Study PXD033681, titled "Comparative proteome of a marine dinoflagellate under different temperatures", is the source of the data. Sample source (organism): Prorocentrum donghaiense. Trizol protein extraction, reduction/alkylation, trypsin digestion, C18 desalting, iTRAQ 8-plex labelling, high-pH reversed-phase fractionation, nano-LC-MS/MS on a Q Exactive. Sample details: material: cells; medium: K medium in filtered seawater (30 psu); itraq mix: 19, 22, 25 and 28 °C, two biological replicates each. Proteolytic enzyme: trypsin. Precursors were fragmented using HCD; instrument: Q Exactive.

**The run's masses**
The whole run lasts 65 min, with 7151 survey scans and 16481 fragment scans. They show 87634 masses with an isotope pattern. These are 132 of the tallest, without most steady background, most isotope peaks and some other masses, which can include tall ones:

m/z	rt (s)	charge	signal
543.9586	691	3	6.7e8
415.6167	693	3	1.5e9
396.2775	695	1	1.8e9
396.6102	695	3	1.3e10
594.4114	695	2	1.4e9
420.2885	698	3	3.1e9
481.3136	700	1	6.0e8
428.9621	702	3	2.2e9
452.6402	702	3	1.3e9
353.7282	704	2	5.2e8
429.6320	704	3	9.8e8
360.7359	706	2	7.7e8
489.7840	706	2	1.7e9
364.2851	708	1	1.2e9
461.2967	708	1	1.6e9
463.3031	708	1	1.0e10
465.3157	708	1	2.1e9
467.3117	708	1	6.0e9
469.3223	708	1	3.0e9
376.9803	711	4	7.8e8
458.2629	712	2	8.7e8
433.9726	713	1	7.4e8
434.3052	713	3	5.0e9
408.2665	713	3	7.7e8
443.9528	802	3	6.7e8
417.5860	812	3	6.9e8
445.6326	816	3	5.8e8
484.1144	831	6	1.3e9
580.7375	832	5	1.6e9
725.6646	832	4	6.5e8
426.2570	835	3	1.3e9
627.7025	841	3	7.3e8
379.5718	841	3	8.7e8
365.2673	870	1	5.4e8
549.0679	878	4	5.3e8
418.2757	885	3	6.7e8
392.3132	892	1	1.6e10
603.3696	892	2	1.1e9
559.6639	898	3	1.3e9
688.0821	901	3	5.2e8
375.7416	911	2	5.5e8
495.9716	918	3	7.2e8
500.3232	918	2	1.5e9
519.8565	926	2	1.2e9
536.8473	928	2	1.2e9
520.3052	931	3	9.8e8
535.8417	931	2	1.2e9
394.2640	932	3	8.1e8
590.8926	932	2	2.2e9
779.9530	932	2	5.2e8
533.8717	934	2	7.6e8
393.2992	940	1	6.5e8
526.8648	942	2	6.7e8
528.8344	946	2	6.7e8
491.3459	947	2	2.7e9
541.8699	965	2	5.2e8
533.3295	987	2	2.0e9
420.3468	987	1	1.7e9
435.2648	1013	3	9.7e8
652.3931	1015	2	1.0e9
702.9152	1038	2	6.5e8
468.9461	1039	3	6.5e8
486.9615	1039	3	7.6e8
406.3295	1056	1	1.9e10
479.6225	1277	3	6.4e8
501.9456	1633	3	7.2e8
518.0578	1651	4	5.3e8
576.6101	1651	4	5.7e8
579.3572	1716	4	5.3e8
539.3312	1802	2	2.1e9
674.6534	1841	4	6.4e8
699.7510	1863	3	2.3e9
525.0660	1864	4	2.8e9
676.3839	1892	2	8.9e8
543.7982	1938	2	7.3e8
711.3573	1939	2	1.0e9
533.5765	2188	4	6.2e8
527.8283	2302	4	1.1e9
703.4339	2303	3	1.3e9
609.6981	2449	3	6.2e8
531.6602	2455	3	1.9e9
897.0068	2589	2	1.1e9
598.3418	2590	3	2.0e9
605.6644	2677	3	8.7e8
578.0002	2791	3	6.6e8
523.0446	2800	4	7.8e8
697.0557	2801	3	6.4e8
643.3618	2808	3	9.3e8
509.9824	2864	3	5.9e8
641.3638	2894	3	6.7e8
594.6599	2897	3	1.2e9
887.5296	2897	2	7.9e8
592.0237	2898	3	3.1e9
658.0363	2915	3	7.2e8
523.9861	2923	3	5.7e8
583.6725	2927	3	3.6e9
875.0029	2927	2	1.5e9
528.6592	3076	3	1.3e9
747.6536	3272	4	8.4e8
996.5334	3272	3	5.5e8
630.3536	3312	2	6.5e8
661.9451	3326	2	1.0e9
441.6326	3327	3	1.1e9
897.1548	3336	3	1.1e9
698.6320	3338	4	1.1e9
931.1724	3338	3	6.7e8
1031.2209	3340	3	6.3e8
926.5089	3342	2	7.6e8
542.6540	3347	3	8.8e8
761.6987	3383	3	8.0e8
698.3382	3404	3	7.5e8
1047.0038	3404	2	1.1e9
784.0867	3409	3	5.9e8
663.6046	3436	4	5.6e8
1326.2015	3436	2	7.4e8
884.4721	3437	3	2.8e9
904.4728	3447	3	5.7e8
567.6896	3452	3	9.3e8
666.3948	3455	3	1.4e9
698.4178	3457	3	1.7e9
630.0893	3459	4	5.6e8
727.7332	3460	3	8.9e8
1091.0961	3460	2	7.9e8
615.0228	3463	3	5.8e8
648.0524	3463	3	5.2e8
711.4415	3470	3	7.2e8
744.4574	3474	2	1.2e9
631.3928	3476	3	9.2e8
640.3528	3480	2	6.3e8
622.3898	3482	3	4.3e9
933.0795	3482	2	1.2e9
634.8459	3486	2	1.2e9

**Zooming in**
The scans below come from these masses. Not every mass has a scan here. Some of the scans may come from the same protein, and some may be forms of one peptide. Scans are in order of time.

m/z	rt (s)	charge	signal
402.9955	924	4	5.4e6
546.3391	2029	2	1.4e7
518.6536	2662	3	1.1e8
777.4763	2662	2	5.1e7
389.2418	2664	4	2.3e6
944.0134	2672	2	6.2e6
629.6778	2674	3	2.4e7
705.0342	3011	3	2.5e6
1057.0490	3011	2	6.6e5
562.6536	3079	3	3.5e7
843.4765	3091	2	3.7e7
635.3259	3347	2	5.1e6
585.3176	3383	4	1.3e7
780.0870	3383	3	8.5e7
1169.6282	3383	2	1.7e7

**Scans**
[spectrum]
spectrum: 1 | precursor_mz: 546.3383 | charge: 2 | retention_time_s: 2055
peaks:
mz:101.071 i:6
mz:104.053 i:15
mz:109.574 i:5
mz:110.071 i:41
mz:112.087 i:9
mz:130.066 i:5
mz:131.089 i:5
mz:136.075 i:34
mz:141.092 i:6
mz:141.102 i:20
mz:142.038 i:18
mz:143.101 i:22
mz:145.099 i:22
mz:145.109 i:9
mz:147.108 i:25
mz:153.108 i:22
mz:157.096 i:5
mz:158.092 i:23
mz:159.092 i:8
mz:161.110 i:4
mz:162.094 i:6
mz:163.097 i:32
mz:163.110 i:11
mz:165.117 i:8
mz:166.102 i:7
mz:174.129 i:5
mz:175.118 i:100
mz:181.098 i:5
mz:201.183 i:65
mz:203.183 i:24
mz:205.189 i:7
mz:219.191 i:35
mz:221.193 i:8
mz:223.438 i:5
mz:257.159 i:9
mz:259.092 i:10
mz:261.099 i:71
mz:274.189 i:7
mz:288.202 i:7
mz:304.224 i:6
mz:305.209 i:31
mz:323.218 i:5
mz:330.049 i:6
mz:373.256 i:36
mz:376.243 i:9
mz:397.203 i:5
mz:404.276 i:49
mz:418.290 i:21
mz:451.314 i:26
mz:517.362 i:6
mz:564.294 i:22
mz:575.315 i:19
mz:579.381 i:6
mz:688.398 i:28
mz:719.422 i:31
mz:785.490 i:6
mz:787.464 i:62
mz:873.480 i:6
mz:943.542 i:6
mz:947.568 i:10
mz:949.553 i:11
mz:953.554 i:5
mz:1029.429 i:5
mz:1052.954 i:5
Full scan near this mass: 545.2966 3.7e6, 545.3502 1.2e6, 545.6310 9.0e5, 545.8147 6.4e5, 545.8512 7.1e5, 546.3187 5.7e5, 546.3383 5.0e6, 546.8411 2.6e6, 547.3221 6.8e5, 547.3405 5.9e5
Putative peptide: [iTRAQ8plex]-VLSDVVR
Assignment confidence: 0.55
Source protein: Uncharacterized protein (PCOR1329_LOCUS78532, A0ABN9XQN1, Prorocentrum cordatum), if the peptide is right
What each peak is: 175.118 is y1; 274.189 is y2; 373.256 is y3; 575.315 is y5; 688.398 is y6; 404.276 is b1; 517.362 is b2; 719.422 is b4; 158.092 is y1-NH3; 257.159 is y2-NH3; 112.087 is imm(R-NH3)

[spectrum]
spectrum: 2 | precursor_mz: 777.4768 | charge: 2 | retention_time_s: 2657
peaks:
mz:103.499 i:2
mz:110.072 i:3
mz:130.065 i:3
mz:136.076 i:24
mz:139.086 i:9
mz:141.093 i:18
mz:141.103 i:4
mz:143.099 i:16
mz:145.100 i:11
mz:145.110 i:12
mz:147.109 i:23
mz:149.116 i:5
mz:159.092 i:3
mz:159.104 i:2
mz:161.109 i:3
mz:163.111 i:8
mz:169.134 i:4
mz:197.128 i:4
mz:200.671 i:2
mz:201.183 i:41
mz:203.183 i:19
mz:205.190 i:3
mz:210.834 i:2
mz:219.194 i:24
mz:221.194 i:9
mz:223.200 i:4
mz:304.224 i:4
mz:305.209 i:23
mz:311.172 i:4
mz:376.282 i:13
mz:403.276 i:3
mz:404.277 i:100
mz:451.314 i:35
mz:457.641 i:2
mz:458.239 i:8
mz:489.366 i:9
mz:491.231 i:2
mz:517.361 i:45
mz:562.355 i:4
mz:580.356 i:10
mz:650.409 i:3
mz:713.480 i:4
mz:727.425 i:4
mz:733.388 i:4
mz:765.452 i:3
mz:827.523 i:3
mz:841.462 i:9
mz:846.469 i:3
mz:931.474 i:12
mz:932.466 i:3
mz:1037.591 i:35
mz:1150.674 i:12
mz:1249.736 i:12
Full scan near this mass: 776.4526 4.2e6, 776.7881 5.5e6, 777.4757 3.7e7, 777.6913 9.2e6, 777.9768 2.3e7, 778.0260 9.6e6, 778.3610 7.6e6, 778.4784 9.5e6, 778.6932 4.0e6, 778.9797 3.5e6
Putative peptide: [iTRAQ8plex]-VLPVNFEK[iTRAQ8plex]
Assignment confidence: 0.99
Source protein: SUI1 domain-containing protein (PCOR1329_LOCUS45220, A0ABN9U670, Prorocentrum cordatum)
What each peak is: 451.314 is y1; 580.356 is y2; 727.425 is y3; 841.462 is y4; 1037.591 is y6; 1150.674 is y7; 404.277 is b1; 517.361 is b2; 713.480 is b4; 827.523 is b5; 376.282 is a1; 489.366 is a2; 169.134 is internal-PV-CO; 197.128 is internal-PV; 458.239 is internal-PVNF; 305.209 is intact tag

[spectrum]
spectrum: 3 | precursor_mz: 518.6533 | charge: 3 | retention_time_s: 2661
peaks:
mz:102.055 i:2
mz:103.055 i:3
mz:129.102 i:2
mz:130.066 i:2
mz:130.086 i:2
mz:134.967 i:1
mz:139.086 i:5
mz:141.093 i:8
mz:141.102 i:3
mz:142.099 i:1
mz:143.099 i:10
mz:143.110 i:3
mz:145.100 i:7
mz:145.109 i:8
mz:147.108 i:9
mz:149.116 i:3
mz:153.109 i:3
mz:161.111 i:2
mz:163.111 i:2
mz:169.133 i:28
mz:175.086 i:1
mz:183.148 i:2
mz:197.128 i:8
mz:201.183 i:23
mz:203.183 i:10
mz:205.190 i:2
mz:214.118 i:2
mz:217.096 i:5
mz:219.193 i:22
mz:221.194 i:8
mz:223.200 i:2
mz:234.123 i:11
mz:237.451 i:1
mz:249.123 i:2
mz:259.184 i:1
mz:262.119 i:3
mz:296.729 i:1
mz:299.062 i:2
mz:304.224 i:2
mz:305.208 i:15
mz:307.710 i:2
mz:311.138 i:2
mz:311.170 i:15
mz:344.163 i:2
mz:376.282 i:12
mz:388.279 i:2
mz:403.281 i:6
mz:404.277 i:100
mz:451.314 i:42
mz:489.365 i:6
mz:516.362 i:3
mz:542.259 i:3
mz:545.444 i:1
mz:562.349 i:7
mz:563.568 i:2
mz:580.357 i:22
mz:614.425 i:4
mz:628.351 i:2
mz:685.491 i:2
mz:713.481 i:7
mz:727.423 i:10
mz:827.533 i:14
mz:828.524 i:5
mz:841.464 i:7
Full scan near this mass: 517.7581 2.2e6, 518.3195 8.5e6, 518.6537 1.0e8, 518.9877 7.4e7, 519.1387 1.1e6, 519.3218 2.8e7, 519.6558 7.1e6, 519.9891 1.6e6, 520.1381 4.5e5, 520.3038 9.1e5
The same neutral mass as scan 2, in a different charge state and at about the same time. Shared peaks include scan 2's b1, b4, y1, y2, y3 and y4.
Putative peptide: [iTRAQ8plex]-VLPVNFEK[iTRAQ8plex]
Assignment confidence: 0.99
Source protein: SUI1 domain-containing protein (PCOR1329_LOCUS45220, A0ABN9U670, Prorocentrum cordatum)
What each peak is: 451.314 is y1; 580.357 is y2; 727.423 is y3; 841.464 is y4; 404.277 is b1; 713.481 is b4; 562.349 is y2-H2O; 376.282 is a1; 489.365 is a2; 169.133 is internal-PV-CO; 197.128 is internal-PV; 214.118 is internal-VN; 311.170 is internal-PVN; 102.055 is imm(E); 305.208 is intact tag

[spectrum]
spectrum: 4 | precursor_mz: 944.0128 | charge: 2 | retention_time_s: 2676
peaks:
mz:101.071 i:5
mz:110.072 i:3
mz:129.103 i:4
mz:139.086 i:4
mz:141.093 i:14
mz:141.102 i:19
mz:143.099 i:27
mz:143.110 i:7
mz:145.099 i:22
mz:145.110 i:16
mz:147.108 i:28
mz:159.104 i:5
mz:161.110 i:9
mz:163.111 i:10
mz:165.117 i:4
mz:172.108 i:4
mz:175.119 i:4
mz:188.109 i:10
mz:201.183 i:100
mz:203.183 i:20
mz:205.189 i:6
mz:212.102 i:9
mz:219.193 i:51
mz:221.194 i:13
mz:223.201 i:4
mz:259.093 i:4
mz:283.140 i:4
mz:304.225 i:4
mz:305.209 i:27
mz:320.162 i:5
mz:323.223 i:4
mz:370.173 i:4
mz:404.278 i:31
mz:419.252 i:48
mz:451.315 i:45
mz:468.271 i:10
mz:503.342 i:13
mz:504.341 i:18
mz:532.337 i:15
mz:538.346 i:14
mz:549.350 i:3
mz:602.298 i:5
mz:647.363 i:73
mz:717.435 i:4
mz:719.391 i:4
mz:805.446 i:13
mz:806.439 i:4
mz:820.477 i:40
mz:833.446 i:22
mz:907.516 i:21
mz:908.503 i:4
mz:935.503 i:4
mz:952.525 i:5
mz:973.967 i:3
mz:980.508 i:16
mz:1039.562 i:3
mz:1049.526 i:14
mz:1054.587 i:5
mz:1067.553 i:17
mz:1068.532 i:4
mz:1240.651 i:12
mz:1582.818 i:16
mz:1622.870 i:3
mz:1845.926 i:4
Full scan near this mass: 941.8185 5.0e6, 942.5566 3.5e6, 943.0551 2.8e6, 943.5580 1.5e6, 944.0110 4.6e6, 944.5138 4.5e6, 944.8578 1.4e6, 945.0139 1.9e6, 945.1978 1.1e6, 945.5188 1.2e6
Putative peptide: [iTRAQ8plex]-NLDWFSPGQSK[iTRAQ8plex]
Assignment confidence: 0.99
Source protein: Peptidyl-prolyl cis-trans isomerase (PCOR1329_LOCUS8230, A0ABN9Q2L9, Prorocentrum cordatum)
What each peak is: 451.315 is y1; 538.346 is y2; 820.477 is y5; 907.516 is y6; 1054.587 is y7; 1240.651 is y8; 419.252 is b1; 532.337 is b2; 647.363 is b3; 833.446 is b4; 980.508 is b5; 1067.553 is b6; 1049.526 is b6-H2O; 504.341 is a2; 805.446 is a4; 935.503 is p-NH3²⁺; 283.140 is internal-PGQ; 370.173 is internal-SPGQ; 101.071 is imm(Q); 305.209 is intact tag

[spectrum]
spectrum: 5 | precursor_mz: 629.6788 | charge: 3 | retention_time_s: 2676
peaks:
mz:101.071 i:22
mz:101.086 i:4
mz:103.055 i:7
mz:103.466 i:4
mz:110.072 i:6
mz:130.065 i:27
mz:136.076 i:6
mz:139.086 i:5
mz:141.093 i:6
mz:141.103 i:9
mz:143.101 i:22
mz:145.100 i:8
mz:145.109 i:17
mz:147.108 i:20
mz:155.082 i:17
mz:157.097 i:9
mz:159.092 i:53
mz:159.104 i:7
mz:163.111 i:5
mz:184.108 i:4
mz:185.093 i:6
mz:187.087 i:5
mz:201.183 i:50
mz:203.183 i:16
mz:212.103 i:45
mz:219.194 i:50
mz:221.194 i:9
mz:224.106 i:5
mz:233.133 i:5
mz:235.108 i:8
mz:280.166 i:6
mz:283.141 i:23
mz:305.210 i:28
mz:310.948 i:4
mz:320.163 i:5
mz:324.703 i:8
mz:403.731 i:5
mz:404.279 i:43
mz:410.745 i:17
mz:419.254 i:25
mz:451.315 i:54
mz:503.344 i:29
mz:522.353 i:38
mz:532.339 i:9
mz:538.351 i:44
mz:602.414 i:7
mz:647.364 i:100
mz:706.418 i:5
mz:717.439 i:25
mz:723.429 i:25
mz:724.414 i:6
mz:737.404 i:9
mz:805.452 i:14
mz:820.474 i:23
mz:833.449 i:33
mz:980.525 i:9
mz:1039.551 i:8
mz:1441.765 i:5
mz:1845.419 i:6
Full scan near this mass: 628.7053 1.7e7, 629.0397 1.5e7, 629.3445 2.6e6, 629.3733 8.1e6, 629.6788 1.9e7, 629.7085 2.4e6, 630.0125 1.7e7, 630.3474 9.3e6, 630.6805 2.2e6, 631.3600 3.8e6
Same neutral mass as scan 4, at another charge and at about the same time. The peaks in common include that scan's b1, b2, b3, b4, b5, y1, y2 and y5.
Putative peptide: [iTRAQ8plex]-NLDWFSPGQSK[iTRAQ8plex]
Assignment confidence: 0.99
Source protein: Peptidyl-prolyl cis-trans isomerase (PCOR1329_LOCUS8230, A0ABN9Q2L9, Prorocentrum cordatum)
What each peak is: 451.315 is y1; 538.351 is y2; 723.429 is y4; 820.474 is y5; 410.745 is y5²⁺; 419.254 is b1; 532.339 is b2; 647.364 is b3; 833.449 is b4; 980.525 is b5; 324.703 is y3-H2O²⁺; 805.452 is a4; 283.141 is internal-PGQ; 101.071 is imm(Q); 159.092 is imm(W); 305.210 is intact tag

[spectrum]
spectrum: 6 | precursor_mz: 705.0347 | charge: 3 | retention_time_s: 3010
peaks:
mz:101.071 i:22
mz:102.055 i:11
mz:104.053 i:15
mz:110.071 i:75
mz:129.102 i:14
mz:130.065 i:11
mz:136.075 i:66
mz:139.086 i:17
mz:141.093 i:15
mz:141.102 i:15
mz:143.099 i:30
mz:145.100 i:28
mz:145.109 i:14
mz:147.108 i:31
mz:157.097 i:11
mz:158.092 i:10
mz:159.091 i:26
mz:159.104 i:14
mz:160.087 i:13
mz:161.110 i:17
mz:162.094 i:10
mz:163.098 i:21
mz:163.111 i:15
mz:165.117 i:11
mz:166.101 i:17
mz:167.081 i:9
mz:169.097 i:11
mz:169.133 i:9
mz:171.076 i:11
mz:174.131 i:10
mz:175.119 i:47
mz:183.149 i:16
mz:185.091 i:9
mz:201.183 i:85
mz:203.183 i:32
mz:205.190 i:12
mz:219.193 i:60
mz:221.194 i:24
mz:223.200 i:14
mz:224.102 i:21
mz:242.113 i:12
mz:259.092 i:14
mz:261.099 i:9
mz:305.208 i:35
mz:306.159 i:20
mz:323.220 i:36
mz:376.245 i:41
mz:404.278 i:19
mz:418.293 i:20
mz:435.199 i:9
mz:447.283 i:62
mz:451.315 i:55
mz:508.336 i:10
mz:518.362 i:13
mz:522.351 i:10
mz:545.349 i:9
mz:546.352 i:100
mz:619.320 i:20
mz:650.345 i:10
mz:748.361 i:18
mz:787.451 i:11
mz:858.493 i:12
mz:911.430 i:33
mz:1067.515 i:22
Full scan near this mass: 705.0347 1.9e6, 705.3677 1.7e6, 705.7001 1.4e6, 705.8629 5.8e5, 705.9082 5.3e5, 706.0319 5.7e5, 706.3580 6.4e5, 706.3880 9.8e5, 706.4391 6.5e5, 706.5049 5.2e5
Putative peptide: [iTRAQ8plex]-AAVPSGASTGVYEALEMR
Assignment confidence: 0.99
Source protein: phosphopyruvate hydratase (PCOR1329_LOCUS6598, A0ABN9PW94, Prorocentrum cordatum)
What each peak is: 175.119 is y1; 306.159 is y2; 435.199 is y3; 619.320 is y5; 748.361 is y6; 911.430 is y7; 1067.515 is y9; 376.245 is b1; 447.283 is b2; 546.352 is b3; 787.451 is b6; 858.493 is b7; 158.092 is y1-NH3; 518.362 is a3; 224.102 is internal-PSG-H2O; 242.113 is internal-PSG; 102.055 is imm(E); 104.053 is imm(M); 136.075 is imm(Y); 305.208 is intact tag

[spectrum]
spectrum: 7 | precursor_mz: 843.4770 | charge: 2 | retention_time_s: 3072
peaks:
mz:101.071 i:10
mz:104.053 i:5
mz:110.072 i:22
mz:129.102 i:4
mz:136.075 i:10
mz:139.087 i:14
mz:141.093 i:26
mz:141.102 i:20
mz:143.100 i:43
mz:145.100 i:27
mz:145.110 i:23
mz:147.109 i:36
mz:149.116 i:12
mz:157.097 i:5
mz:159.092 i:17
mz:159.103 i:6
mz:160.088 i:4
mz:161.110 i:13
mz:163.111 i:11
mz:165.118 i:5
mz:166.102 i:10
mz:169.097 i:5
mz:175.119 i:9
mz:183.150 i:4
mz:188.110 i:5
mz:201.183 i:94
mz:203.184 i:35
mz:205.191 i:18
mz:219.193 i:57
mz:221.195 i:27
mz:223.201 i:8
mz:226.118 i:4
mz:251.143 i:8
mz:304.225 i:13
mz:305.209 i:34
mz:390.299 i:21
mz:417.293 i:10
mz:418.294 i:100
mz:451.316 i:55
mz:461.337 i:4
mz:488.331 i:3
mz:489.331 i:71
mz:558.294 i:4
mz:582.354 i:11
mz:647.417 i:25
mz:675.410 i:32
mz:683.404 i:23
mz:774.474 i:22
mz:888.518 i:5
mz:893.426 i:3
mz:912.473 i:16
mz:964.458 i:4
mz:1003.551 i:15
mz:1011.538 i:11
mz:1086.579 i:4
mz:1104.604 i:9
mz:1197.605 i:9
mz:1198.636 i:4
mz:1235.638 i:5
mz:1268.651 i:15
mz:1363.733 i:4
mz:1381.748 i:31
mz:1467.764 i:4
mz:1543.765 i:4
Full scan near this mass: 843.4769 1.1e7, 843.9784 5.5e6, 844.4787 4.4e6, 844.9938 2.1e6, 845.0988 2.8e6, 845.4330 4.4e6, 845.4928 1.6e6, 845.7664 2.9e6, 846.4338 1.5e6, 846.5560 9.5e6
Putative peptide: [iTRAQ8plex]-LAWVNDTMK[iTRAQ8plex]
Assignment confidence: 0.99
Source protein: Succinate dehydrogenase [ubiquinone] iron-sulfur subunit, mitochondrial (PCOR1329_LOCUS48411, A0ABN9UGU4, Prorocentrum cordatum)
What each peak is: 451.316 is y1; 582.354 is y2; 683.404 is y3; 912.473 is y5; 1011.538 is y6; 1197.605 is y7; 1268.651 is y8; 418.294 is b1; 489.331 is b2; 675.410 is b3; 774.474 is b4; 888.518 is b5; 1003.551 is b6; 1104.604 is b7; 1235.638 is b8; 1086.579 is b7-H2O; 390.299 is a1; 461.337 is a2; 647.417 is a3; 104.053 is imm(M); 159.092 is imm(W); 305.209 is intact tag

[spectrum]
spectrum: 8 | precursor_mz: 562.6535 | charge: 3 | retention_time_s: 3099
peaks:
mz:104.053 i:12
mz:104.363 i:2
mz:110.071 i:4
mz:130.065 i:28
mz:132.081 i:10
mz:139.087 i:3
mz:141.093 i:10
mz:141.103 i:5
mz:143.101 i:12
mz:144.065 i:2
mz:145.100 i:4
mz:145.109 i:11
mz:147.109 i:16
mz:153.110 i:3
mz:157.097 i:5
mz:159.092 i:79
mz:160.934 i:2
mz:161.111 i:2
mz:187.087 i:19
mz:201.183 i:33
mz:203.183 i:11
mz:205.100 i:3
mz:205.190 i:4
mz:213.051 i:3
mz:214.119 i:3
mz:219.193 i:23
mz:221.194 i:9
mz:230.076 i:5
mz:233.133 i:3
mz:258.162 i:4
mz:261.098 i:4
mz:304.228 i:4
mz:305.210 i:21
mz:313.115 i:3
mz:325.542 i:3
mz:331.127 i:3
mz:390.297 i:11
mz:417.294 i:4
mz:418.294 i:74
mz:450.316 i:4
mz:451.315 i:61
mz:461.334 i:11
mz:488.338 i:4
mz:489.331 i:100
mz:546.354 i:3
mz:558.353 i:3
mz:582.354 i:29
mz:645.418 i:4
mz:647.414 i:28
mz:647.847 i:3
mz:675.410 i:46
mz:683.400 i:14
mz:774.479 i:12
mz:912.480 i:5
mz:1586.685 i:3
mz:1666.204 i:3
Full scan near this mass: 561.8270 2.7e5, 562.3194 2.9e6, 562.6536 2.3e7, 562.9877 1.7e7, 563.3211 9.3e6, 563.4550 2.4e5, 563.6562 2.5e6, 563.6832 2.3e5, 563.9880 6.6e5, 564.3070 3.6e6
Same neutral mass as scan 7, in a different charge state and at about the same time. Recurring here: scan 7's b1, b2, b3, b4, y1, y2, y3 and y5.
Putative peptide: [iTRAQ8plex]-LAWVNDTMK[iTRAQ8plex]
Assignment confidence: 0.99
Source protein: Succinate dehydrogenase [ubiquinone] iron-sulfur subunit, mitochondrial (PCOR1329_LOCUS48411, A0ABN9UGU4, Prorocentrum cordatum)
What each peak is: 451.315 is y1; 582.354 is y2; 683.400 is y3; 912.480 is y5; 418.294 is b1; 489.331 is b2; 675.410 is b3; 774.479 is b4; 390.297 is a1; 461.334 is a2; 647.414 is a3; 214.119 is internal-VN; 230.076 is internal-ND; 104.053 is imm(M); 159.092 is imm(W); 305.210 is intact tag

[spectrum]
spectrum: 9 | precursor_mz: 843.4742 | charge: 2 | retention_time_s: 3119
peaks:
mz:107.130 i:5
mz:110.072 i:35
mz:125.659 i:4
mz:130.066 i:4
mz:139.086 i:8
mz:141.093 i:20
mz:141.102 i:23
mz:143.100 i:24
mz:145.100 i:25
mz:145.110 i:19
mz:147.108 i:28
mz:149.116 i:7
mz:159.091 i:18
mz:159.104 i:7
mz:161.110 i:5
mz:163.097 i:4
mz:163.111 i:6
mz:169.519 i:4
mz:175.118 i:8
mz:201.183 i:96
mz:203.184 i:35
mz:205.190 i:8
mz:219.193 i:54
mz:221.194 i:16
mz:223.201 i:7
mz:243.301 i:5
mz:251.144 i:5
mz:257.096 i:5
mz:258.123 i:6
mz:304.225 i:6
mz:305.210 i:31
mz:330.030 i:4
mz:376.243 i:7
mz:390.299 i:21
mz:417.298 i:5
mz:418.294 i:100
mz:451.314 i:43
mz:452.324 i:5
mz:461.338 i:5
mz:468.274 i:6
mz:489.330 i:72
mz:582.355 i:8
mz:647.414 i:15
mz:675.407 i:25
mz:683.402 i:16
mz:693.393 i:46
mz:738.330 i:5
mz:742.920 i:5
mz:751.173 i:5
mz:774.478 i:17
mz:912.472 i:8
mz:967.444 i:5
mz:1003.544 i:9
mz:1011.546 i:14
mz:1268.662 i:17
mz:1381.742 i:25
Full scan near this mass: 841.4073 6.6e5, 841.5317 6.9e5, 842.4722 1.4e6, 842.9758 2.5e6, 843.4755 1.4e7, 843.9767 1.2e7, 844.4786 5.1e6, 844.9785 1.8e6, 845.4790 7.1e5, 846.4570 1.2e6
Same neutral mass as scan 8, in a different charge state and at about the same time. Shared peaks include scan 8's b1, b2, b3, b4, y1, y2, y3 and y5.
Putative peptide: [iTRAQ8plex]-LAWVNDTMK[iTRAQ8plex]
Assignment confidence: 0.99
Source protein: Succinate dehydrogenase [ubiquinone] iron-sulfur subunit, mitochondrial (PCOR1329_LOCUS48411, A0ABN9UGU4, Prorocentrum cordatum)
What each peak is: 451.314 is y1; 582.355 is y2; 683.402 is y3; 912.472 is y5; 1011.546 is y6; 1268.662 is y8; 418.294 is b1; 489.330 is b2; 675.407 is b3; 774.478 is b4; 1003.544 is b6; 390.299 is a1; 461.338 is a2; 647.414 is a3; 159.091 is imm(W); 305.210 is intact tag

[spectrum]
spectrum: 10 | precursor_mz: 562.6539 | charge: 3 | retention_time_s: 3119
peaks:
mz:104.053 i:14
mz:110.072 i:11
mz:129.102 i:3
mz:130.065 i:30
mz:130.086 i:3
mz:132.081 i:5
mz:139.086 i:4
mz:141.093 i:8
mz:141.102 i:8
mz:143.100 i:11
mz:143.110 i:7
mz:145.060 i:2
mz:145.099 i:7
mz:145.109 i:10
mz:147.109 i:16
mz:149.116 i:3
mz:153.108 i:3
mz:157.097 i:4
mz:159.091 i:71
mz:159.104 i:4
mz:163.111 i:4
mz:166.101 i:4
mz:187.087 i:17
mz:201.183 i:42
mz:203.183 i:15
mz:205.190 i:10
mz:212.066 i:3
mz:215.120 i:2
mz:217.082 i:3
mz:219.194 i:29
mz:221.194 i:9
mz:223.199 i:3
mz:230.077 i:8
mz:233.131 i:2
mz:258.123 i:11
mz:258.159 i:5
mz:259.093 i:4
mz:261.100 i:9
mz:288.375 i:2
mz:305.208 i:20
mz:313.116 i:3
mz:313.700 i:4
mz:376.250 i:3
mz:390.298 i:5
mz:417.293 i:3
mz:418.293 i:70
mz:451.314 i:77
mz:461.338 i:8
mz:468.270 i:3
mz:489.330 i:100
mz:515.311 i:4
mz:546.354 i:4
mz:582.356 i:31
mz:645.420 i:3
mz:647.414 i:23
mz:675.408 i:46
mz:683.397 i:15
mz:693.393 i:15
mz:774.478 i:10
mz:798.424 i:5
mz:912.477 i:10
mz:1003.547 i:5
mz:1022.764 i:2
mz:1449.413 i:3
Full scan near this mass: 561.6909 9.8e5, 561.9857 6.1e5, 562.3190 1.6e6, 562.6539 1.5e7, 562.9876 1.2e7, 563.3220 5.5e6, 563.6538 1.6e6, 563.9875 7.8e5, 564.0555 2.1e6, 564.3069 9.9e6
Same neutral mass as scan 7, in a different charge state. Shared peaks include scan 7's b2, b3, b4, b6, y1, y2, y3 and y5.
Putative peptide: [iTRAQ8plex]-LAWVNDTMK[iTRAQ8plex]
Assignment confidence: 0.99
Source protein: Succinate dehydrogenase [ubiquinone] iron-sulfur subunit, mitochondrial (PCOR1329_LOCUS48411, A0ABN9UGU4, Prorocentrum cordatum)
What each peak is: 451.314 is y1; 582.356 is y2; 683.397 is y3; 798.424 is y4; 912.477 is y5; 418.293 is b1; 489.330 is b2; 675.408 is b3; 774.478 is b4; 1003.547 is b6; 390.298 is a1; 461.338 is a2; 647.414 is a3; 217.082 is internal-DT; 230.077 is internal-ND; 258.123 is internal-AW; 104.053 is imm(M); 159.091 is imm(W); 305.208 is intact tag

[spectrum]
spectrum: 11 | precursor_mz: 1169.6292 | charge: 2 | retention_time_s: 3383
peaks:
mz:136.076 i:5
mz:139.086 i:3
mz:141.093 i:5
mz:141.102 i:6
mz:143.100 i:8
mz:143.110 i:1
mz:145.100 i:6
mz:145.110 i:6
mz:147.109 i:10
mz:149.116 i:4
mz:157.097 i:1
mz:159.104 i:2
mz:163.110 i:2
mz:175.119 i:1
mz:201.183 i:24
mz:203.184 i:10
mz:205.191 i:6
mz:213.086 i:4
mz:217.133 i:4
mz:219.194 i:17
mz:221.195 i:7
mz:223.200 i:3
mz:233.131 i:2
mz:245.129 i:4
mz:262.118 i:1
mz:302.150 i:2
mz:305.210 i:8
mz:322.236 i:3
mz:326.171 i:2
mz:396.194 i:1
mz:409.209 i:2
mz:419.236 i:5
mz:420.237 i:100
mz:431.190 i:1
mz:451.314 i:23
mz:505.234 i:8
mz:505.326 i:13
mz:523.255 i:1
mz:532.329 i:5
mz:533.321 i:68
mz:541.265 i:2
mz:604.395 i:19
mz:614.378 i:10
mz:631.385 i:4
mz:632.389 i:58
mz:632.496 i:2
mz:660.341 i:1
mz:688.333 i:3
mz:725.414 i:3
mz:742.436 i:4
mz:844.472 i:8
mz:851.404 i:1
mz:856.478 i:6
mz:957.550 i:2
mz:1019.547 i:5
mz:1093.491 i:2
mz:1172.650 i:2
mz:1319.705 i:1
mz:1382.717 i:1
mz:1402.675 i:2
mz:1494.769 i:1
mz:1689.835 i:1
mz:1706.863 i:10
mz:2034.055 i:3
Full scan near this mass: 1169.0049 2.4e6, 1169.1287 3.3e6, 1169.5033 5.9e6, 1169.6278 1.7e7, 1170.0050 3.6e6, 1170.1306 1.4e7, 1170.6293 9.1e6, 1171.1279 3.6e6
Putative peptide: [iTRAQ8plex]-DLVPDLTNFYNQYK[iTRAQ8plex]
Assignment confidence: 0.99
Source protein: Succinate dehydrogenase [ubiquinone] iron-sulfur subunit, mitochondrial (PCOR1329_LOCUS48411, A0ABN9UGU4, Prorocentrum cordatum)
What each peak is: 451.314 is y1; 614.378 is y2; 742.436 is y3; 856.478 is y4; 1019.547 is y5; 1494.769 is y9; 1706.863 is y11; 420.237 is b1; 533.321 is b2; 632.389 is b3; 844.472 is b5; 957.550 is b6; 1172.650 is b8; 1319.705 is b9; 725.414 is y3-NH3; 1689.835 is y11-NH3; 505.326 is a2; 604.395 is a3; 213.086 is internal-PD; 262.118 is internal-NF; 326.171 is internal-PDL; 136.076 is imm(Y); 305.210 is intact tag

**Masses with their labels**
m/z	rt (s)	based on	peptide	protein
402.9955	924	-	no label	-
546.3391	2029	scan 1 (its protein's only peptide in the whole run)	[iTRAQ8plex]-VLSDVVR (uncertain)	Uncharacterized protein (A0ABN9XQN1), if the peptide is right (rests on one peptide)
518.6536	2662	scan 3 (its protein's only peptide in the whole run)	[iTRAQ8plex]-VLPVNFEK[iTRAQ8plex]	SUI1 domain-containing protein (A0ABN9U670) (rests on one peptide)
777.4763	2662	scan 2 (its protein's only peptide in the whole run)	[iTRAQ8plex]-VLPVNFEK[iTRAQ8plex]	SUI1 domain-containing protein (A0ABN9U670) (rests on one peptide)
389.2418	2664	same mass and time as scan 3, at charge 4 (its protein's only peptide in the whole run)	[iTRAQ8plex]-VLPVNFEK[iTRAQ8plex]	SUI1 domain-containing protein (A0ABN9U670) (rests on one peptide)
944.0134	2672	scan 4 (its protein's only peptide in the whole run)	[iTRAQ8plex]-NLDWFSPGQSK[iTRAQ8plex]	Peptidyl-prolyl cis-trans isomerase (A0ABN9Q2L9) (rests on one peptide)
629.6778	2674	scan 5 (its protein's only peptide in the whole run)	[iTRAQ8plex]-NLDWFSPGQSK[iTRAQ8plex]	Peptidyl-prolyl cis-trans isomerase (A0ABN9Q2L9) (rests on one peptide)
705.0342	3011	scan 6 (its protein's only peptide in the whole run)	[iTRAQ8plex]-AAVPSGASTGVYEALEMR	phosphopyruvate hydratase (A0ABN9PW94) (rests on one peptide)
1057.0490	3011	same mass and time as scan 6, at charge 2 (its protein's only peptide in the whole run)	[iTRAQ8plex]-AAVPSGASTGVYEALEMR	phosphopyruvate hydratase (A0ABN9PW94) (rests on one peptide)
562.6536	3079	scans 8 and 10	[iTRAQ8plex]-LAWVNDTMK[iTRAQ8plex]	Succinate dehydrogenase [ubiquinone] iron-sulfur subunit, mitochondrial (A0ABN9UGU4)
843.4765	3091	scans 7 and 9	[iTRAQ8plex]-LAWVNDTMK[iTRAQ8plex]	Succinate dehydrogenase [ubiquinone] iron-sulfur subunit, mitochondrial (A0ABN9UGU4)
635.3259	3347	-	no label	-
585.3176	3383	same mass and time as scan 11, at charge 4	[iTRAQ8plex]-DLVPDLTNFYNQYK[iTRAQ8plex]	Succinate dehydrogenase [ubiquinone] iron-sulfur subunit, mitochondrial (A0ABN9UGU4)
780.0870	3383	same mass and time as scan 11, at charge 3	[iTRAQ8plex]-DLVPDLTNFYNQYK[iTRAQ8plex]	Succinate dehydrogenase [ubiquinone] iron-sulfur subunit, mitochondrial (A0ABN9UGU4)
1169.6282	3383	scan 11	[iTRAQ8plex]-DLVPDLTNFYNQYK[iTRAQ8plex]	Succinate dehydrogenase [ubiquinone] iron-sulfur subunit, mitochondrial (A0ABN9UGU4)

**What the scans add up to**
- Scans 7, 8, 9, 10 and 11: 2 peptides of Succinate dehydrogenase [ubiquinone] iron-sulfur subunit, mitochondrial (PCOR1329_LOCUS48411, A0ABN9UGU4, Prorocentrum cordatum). These scans cover residues 139-152 and 232-240 of its 300 residues.